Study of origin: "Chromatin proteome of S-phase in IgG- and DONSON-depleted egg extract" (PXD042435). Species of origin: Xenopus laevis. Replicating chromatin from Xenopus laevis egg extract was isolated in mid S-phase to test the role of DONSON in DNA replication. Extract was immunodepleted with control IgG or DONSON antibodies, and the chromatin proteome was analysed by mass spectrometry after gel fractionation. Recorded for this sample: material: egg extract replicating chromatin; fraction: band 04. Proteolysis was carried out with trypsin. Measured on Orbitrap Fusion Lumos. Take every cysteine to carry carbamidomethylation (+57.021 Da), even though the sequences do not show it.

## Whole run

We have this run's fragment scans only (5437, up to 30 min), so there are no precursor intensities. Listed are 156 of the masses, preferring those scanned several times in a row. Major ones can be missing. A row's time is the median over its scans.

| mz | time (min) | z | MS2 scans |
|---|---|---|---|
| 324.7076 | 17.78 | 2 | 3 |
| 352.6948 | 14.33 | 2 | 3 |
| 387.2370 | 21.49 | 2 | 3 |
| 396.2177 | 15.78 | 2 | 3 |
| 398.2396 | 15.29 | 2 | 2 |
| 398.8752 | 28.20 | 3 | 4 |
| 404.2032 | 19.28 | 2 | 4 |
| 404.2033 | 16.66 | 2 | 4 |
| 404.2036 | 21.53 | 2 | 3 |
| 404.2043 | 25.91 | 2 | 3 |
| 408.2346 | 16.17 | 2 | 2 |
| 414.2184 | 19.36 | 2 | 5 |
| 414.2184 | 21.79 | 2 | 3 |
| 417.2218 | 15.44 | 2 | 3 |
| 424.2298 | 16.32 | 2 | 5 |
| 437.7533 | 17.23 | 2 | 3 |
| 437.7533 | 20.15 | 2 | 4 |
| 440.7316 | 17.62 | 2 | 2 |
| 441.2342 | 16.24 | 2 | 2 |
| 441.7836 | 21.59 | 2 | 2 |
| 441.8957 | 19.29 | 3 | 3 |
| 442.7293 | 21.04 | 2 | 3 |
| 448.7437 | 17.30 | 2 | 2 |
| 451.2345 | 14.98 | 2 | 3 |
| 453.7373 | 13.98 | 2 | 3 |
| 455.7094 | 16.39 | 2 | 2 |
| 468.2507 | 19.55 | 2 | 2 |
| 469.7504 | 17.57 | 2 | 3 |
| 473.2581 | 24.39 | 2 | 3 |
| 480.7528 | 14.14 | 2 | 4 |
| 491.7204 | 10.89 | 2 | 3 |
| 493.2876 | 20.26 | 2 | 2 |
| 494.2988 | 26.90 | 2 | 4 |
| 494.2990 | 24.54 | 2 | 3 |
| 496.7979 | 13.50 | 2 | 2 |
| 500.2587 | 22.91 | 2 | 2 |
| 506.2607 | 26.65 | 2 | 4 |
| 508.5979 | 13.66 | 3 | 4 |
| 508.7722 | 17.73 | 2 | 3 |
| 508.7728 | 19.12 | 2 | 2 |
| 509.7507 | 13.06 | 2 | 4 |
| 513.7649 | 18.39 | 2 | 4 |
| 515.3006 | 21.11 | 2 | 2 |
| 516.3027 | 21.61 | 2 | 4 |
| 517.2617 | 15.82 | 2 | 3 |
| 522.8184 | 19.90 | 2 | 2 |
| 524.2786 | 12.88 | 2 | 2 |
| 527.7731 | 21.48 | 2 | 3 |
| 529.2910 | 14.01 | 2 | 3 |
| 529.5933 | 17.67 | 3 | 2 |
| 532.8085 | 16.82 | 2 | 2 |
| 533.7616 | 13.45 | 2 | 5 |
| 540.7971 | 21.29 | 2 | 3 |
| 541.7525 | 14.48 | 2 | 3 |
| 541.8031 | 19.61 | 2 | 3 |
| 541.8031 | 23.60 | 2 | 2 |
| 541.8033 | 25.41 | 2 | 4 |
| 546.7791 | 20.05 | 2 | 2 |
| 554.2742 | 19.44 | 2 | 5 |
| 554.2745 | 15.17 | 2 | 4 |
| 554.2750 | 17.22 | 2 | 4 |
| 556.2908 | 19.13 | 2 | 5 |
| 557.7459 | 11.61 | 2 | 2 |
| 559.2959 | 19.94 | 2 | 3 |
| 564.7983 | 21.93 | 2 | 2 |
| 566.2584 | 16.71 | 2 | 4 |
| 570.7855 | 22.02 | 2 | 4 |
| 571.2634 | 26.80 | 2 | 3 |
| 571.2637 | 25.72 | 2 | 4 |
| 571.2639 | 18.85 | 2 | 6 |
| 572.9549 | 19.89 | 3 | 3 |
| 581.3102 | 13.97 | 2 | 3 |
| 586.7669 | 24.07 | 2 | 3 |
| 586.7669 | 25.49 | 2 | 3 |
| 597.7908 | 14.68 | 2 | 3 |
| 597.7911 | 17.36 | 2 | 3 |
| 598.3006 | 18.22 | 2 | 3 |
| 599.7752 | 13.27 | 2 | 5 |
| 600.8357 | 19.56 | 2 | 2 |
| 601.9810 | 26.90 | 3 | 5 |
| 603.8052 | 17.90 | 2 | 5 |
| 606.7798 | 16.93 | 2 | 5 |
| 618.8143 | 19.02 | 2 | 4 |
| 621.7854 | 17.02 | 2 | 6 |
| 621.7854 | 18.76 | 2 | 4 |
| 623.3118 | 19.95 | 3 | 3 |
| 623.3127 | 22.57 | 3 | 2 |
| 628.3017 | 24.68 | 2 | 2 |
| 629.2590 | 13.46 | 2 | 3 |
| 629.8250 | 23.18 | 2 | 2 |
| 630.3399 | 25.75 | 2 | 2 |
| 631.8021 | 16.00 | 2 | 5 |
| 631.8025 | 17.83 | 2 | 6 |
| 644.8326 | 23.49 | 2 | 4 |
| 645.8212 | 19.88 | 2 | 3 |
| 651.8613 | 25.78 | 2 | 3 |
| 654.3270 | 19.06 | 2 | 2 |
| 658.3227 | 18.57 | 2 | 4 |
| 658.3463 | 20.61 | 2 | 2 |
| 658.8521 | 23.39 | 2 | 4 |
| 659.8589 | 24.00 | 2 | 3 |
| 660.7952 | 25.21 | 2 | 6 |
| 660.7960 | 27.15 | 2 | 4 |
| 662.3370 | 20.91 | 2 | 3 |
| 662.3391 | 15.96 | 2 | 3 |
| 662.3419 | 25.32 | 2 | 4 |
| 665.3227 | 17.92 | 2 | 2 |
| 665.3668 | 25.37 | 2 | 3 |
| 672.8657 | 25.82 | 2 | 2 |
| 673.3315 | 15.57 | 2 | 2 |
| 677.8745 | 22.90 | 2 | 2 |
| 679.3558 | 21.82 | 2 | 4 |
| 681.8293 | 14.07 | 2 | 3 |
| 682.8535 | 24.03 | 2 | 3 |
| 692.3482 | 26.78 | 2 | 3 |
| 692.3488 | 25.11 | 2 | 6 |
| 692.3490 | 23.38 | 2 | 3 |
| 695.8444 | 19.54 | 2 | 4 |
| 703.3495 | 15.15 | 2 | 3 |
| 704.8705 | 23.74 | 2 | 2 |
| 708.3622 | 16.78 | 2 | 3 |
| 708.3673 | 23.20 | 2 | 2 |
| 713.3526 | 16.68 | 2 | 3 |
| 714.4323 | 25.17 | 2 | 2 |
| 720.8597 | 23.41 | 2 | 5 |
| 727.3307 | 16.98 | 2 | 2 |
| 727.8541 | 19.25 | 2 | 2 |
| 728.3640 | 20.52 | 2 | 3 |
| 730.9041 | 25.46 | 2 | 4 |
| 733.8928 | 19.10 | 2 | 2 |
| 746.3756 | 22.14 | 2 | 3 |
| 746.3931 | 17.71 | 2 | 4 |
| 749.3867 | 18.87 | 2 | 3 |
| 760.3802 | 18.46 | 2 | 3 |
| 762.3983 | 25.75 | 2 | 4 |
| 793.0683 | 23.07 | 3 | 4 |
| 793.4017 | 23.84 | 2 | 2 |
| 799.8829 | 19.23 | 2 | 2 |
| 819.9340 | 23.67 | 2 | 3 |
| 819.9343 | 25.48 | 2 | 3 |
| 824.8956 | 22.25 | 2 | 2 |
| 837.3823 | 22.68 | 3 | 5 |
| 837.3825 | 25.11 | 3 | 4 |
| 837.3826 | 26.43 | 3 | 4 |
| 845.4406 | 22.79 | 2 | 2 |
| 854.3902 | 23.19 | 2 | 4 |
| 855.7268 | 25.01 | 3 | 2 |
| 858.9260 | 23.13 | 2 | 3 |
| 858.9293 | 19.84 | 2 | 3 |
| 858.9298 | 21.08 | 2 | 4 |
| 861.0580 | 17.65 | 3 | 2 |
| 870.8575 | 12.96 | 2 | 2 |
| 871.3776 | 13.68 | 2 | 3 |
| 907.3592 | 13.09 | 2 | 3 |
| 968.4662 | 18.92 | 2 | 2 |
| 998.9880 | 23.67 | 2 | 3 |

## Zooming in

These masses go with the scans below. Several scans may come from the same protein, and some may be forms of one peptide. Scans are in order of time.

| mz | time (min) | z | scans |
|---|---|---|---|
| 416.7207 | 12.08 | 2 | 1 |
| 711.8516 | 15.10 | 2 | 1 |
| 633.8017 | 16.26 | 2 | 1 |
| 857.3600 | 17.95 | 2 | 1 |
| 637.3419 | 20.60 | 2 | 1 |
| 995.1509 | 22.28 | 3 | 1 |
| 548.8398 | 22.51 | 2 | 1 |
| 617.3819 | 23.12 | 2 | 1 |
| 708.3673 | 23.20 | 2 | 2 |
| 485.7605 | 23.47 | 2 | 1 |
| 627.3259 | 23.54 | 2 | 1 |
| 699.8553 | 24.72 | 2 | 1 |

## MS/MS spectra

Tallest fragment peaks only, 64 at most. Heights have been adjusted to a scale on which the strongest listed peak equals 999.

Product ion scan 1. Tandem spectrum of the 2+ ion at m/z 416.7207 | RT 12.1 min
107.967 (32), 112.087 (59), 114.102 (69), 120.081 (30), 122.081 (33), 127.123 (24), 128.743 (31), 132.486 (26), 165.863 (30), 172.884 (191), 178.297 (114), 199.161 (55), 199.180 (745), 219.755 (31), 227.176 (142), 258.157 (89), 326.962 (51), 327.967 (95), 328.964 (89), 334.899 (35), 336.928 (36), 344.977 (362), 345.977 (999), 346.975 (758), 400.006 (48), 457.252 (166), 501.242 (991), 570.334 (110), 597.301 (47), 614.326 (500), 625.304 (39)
Marked peaks: no ion series assigned
Hits: not identified

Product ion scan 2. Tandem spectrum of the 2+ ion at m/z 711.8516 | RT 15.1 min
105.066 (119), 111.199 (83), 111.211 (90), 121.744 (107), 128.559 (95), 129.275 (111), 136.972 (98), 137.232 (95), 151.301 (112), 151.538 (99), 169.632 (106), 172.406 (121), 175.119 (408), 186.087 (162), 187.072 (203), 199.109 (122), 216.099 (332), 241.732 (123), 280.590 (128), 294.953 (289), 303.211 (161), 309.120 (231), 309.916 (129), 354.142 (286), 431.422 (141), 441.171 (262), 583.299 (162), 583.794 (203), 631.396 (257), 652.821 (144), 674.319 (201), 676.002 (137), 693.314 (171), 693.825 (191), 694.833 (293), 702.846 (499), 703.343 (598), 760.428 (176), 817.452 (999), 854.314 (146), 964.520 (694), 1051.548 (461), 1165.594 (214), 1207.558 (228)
Marked peaks: 175.119 y1 +R, 303.211 y2 +K, 631.396 y5 +SLQ, 760.428 y6 +E, 817.452 y7 +G, 964.520 y8 +F, 1051.548 y9 +S, 1165.594 y10 +N, 583.299 y10++, 187.072 b2 +EG, 354.142 b4-H2O, 441.171 b5-H2O, 702.846 parent-H2O++, 703.343 parent-NH3++, 186.087 int AN
Hits:
  EGANSFGESLQKR, firm

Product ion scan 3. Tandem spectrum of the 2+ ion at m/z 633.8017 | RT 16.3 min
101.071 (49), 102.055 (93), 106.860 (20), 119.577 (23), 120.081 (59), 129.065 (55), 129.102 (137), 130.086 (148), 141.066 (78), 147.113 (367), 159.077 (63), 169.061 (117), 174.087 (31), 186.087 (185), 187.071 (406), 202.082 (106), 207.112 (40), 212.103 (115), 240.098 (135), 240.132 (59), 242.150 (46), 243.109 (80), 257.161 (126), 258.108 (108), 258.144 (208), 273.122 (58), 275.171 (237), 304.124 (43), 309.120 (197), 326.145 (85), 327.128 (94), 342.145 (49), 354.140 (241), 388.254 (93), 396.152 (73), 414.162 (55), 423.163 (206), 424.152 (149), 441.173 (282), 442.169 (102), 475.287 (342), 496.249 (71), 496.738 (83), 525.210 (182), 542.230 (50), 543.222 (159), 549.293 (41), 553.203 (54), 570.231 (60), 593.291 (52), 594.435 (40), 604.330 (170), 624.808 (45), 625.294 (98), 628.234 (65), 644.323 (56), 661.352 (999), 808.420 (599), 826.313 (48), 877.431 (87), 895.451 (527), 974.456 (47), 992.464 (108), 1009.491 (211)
Against scan 2, the neutral mass is about 156.10 Da lighter. Shared peaks include scan 2's b2. Moved by the same mass: scan 2's y2 to 147.113 (y1 here), y5 to 475.287 (y4 here), y6 to 604.330 (y5 here), y7 to 661.352 (y6 here), y8 to 808.420 (y7 here).
Marked peaks: 147.113 y1 +K, 275.171 y2 +Q, 388.254 y3 +L, 475.287 y4 +S, 604.330 y5 +E, 661.352 y6 +G, 808.420 y7 +F, 895.451 y8 +S, 1009.491 y9 +N, 187.071 b2 +EG, 258.108 b3 +A, 129.102 y1-H2O, 130.086 y1-NH3, 257.161 y2-H2O, 258.144 y2-NH3, 644.323 y6-NH3, 992.464 y9-NH3, 496.249 y9-H2O++, 496.738 y9-NH3++, 169.061 b2-H2O, 240.098 b3-H2O, 354.140 b4-H2O, 441.173 b5-H2O, 102.055 a1, 159.077 a2, 625.294 parent-NH3++, 129.065 int GA, 174.087 int NS-CO, 186.087 int AN, 202.082 int NS, 242.150 int LQ, 243.109 int GAN, 273.122 int ANS, 101.071 immonium Q, 120.081 immonium F
Hits:
  EGANSFGESLQK, firm

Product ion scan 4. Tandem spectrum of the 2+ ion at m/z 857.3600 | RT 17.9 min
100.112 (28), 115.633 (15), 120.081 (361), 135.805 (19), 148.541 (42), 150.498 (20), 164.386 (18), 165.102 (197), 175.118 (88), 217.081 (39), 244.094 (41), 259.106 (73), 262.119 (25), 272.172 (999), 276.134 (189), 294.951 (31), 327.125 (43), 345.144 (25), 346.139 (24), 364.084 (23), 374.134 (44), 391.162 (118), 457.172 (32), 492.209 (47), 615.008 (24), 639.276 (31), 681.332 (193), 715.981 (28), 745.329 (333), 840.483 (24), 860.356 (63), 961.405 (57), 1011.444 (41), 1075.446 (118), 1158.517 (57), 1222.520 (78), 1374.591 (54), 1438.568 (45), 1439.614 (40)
Marked peaks: 175.118 y1 +R, 272.172 y2 +P, 745.329 y6, 860.356 y7 +D, 961.405 y8 +T, 1075.446 y9 +N, 1222.520 y10 +F, 276.134 b2 +FQ, 391.162 b3 +D, 492.209 b4 +T, 639.276 b5 +F, 681.332 y6-CH4SO, 1011.444 y9-CH4SO, 1158.517 y10-CH4SO, 1374.591 y12-CH4SO, 259.106 b2-NH3, 374.134 b3-NH3, 217.081 int DT, 244.094 int QD, 262.119 int FN, 120.081 immonium F
Hits:
  FQDTFNTDPNM[Oxidation]DPR, firm

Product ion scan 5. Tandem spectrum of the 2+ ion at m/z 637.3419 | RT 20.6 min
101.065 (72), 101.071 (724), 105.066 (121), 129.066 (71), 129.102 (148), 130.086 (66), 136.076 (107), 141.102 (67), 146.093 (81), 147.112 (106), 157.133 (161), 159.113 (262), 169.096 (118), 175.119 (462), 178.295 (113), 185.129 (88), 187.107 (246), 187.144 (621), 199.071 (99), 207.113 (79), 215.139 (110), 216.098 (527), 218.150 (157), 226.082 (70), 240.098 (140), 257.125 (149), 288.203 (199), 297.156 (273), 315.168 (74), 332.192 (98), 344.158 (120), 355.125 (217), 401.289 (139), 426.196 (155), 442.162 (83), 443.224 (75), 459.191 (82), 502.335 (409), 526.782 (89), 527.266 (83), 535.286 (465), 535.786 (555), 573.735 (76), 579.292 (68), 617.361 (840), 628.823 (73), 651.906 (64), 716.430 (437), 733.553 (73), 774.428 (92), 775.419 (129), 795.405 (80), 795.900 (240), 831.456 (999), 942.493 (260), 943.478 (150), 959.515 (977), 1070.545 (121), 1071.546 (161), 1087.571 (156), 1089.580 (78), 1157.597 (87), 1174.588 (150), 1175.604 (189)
Marked peaks: 175.119 y1 +R, 288.203 y2 +L, 401.289 y3 +L, 502.335 y4 +T, 617.361 y5 +D, 716.430 y6 +V, 831.456 y7 +D, 959.515 y8 +Q, 1087.571 y9 +Q, 187.107 b2 +VS, 315.168 b3 +Q, 443.224 b4 +Q, 942.493 y8-NH3, 1070.545 y9-NH3, 535.286 y9-H2O++, 579.292 y10-NH3++, 169.096 b2-H2O, 297.156 b3-H2O, 426.196 b4-NH3, 159.113 a2, 628.823 parent-NH3++, 187.144 int TL-CO, 215.139 int TL, 216.098 int SQ, 257.125 int QQ, 344.158 int SQQ, 101.071 immonium Q, 535.786 y9-H2O++ isotope, 1071.546 y9-NH3 isotope
Hits:
  VSQQDVDTLLR, firm

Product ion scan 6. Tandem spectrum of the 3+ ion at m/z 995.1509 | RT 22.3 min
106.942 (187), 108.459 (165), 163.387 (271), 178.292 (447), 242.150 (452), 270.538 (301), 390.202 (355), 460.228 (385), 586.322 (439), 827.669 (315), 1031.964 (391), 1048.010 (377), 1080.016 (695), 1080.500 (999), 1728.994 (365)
Marked peaks: 390.202 y4, 586.322 y6 +PV, 1080.016 y19++, 242.150 b2 +LQ, 1048.010 y19-CH4SO++
Hits:
  LQNVEQLPPDEIKELCQSEM[Oxidation]PVGADK, tentative

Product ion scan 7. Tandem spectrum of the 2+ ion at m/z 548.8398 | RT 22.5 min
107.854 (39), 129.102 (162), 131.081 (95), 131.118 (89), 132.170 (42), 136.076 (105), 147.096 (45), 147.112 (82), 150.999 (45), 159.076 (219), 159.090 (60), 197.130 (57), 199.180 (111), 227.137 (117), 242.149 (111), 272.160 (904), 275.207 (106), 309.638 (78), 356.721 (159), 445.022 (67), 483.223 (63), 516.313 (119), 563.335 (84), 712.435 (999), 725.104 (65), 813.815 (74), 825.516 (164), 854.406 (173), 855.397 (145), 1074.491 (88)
Marked peaks: 147.112 y1 +K, 516.313 y4 +LQQ, 712.435 y6 +PV, 356.721 y6++, 825.516 y7 +L, 159.076 b2 +SA, 272.160 b3 +L, 129.102 y1-H2O, 131.081 a2, 197.130 int PV, 242.149 int LQ
Hits:
  SALLPVLQQK, firm

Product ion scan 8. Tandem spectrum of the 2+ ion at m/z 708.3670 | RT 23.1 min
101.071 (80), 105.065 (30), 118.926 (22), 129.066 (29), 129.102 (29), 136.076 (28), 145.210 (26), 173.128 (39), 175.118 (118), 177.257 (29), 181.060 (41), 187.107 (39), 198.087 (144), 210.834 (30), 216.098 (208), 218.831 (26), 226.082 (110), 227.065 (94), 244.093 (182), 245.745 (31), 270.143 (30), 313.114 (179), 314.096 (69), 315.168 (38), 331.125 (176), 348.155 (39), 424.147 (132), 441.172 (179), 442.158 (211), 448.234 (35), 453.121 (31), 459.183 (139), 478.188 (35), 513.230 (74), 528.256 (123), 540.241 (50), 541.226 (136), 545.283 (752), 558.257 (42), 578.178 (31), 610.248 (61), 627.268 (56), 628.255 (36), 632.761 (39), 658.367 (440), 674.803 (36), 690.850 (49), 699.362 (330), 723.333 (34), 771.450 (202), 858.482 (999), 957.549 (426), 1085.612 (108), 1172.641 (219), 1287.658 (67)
Marked peaks: 175.118 y1 +R, 448.234 y3 +SW, 545.283 y4 +P, 658.367 y5 +L, 771.450 y6 +I, 858.482 y7 +S, 957.549 y8 +V, 1085.612 y9 +Q, 1172.641 y10 +S, 1287.658 y11 +D, 244.093 b2 +QD, 331.125 b3 +S, 459.183 b4 +Q, 558.257 b5 +V, 528.256 y4-NH3, 226.082 b2-H2O, 227.065 b2-NH3, 313.114 b3-H2O, 314.096 b3-NH3, 441.172 b4-H2O, 442.158 b4-NH3, 540.241 b5-H2O, 541.226 b5-NH3, 627.268 b6-H2O, 628.255 b6-NH3, 101.071 a1, 216.098 a2, 699.362 parent-H2O++, 187.107 int VS, 315.168 int SQV
Hits:
  QDSQVSILPSWR, firm

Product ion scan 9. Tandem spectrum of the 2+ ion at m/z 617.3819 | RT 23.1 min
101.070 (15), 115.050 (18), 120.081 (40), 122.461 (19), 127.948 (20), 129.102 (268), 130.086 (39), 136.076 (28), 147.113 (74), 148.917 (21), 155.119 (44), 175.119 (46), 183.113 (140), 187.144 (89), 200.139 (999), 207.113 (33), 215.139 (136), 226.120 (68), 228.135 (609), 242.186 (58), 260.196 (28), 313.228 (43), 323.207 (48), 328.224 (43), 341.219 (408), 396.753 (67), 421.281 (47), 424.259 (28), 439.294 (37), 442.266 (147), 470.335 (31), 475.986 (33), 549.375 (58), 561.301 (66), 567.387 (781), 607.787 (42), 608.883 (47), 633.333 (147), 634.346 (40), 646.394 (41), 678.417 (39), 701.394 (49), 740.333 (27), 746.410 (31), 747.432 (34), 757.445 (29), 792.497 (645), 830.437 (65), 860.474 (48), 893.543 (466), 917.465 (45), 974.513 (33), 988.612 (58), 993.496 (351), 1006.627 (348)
Marked peaks: 147.113 y1 +K, 260.196 y2 +L, 470.335 y4 +PL, 567.387 y5 +P, 792.497 y7 +PQ, 396.753 y7++, 893.543 y8 +T, 1006.627 y9 +L, 228.135 b2 +NL, 341.219 b3 +L, 442.266 b4 +T, 129.102 y1-H2O, 130.086 y1-NH3, 242.186 y2-H2O, 678.417 y6-NH3, 988.612 y9-H2O, 323.207 b3-H2O, 424.259 b4-H2O, 200.139 a2, 313.228 a3, 187.144 int LT-CO, 215.139 int LT, 226.120 int PQ, 328.224 int LLT, 421.281 int PPLL, 646.394 int PQPPLL, 101.070 immonium Q
Hits:
  NLLTPQPPLLK, firm

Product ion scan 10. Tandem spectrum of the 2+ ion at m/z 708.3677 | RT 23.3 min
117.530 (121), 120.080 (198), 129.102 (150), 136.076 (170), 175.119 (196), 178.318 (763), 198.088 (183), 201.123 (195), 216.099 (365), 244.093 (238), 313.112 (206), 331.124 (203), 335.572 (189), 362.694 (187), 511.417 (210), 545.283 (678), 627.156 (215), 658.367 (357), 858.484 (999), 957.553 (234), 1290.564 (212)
Same precursor as scan 8 and at about the same time. Shared peaks include scan 8's b2, b3, y1, y4, y5, y7 and y8.
Marked peaks: 175.119 y1 +R, 545.283 y4 +PSW, 658.367 y5 +L, 858.484 y7 +SI, 957.553 y8 +V, 244.093 b2 +QD, 331.124 b3 +S, 313.112 b3-H2O, 216.099 a2, 201.123 int SI
Hits:
  QDSQVSILPSWR, firm

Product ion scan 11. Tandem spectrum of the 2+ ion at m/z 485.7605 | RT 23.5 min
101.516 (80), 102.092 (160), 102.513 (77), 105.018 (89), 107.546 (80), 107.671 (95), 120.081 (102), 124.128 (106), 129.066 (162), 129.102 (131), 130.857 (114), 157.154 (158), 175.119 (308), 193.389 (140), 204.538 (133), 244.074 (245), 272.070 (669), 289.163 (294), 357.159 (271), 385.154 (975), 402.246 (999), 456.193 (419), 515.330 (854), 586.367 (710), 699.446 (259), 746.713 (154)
Marked peaks: 175.119 y1 +R, 289.163 y2 +N, 402.246 y3 +L, 515.330 y4 +L, 586.367 y5 +A, 699.446 y6 +L, 272.070 b2 +[Gln->pyro-Glu]-QC, 385.154 b3 +L, 456.193 b4 +A, 244.074 a2, 357.159 a3
Hits:
  [Gln->pyro-Glu]-QCLALLNR, firm

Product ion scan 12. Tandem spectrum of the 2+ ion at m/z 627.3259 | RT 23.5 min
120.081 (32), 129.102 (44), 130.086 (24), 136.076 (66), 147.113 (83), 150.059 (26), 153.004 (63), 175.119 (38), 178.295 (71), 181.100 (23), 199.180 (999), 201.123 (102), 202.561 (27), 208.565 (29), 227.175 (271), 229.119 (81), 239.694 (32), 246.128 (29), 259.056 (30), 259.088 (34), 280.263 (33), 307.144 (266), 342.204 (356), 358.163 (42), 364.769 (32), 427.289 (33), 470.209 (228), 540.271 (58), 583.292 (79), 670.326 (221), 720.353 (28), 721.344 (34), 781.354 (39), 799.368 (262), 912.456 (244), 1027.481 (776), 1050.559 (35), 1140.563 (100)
Marked peaks: 147.113 y1 +K, 307.144 y2 +C, 470.209 y3 +Y, 583.292 y4 +L, 670.326 y5 +S, 799.368 y6 +E, 912.456 y7 +I, 1027.481 y8 +D, 1140.563 y9 +L, 227.175 b2 +LL, 342.204 b3 +D, 129.102 y1-H2O, 130.086 y1-NH3, 781.354 y6-H2O, 199.180 a2, 201.123 int SL, 229.119 int LD, 358.163 int DIE, 136.076 immonium Y
Hits:
  LLDIESLYCK, firm

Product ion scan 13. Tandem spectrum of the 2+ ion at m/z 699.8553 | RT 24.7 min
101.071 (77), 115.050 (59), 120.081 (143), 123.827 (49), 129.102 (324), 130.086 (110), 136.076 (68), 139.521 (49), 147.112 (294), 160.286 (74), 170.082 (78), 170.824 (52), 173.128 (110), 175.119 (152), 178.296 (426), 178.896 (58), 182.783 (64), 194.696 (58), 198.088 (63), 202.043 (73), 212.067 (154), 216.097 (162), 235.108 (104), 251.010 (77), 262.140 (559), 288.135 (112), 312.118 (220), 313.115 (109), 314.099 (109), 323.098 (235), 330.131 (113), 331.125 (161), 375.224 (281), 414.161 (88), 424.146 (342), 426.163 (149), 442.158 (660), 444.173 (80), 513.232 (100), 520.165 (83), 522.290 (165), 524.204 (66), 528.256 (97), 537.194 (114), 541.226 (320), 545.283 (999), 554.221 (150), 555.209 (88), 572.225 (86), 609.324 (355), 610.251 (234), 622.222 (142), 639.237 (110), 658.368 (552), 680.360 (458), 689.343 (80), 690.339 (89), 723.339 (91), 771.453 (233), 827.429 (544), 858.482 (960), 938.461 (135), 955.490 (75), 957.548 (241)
Relative to scan 8, this peptide measures about 17.02 Da lighter. Recurring here: that scan's y1, y4, y5, y6, y7 and y8. Moved by the same mass: that scan's b3 to 314.099, b4 to 442.158, b5 to 541.226.
Marked peaks: 175.119 y1 +R, 545.283 y4 +PSW, 658.368 y5 +L, 771.453 y6 +I, 858.482 y7 +S, 957.548 y8 +V, 314.099 b3 +[Gln->pyro-Glu]-QDS, 442.158 b4 +Q, 541.226 b5 +V, 528.256 y4-NH3, 424.146 b4-H2O, 524.204 b5-NH3, 610.251 b6-H2O, 723.339 b7-H2O, 414.161 a4, 513.232 a5, 313.115 int DSQ-H2O, 331.125 int DSQ, 101.071 immonium Q
Hits:
  [Gln->pyro-Glu]-QDSQVSILPSWR, firm

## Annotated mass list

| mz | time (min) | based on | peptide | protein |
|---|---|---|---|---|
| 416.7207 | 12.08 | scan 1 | not assigned | - |
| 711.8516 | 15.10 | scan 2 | EGANSFGESLQKR | nup205.S |
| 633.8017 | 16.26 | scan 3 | EGANSFGESLQK | nup205.S |
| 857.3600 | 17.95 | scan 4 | FQDTFNTDPNM[Oxidation]DPR | nup205.S |
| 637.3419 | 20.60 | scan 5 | VSQQDVDTLLR | nup205.S |
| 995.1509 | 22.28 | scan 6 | LQNVEQLPPDEIKELCQSEM[Oxidation]PVGADK (uncertain) | nup205.S, if the peptide is right |
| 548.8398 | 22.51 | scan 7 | SALLPVLQQK | pds5b-b (or a close relative) |
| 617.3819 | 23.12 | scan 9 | NLLTPQPPLLK | nup205.S |
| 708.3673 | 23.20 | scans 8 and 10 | QDSQVSILPSWR | nup205.S |
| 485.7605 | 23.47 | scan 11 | [Gln->pyro-Glu]-QCLALLNR | nup205.S |
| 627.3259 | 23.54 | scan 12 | LLDIESLYCK | nup205.S |
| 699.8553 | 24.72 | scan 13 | [Gln->pyro-Glu]-QDSQVSILPSWR | nup205.S |

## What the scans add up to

- Scans 2, 3, 4, 5, 8, 9, 10, 11, 12 and 13: 8 peptides of MGC83295 protein (nup205.S, Q642R6). These scans cover residues 1537-1547, 1713-1720, 1796-1807, 1934-1947 and 1954-1987 of its 2011 residues. Scan 6 may belong here too.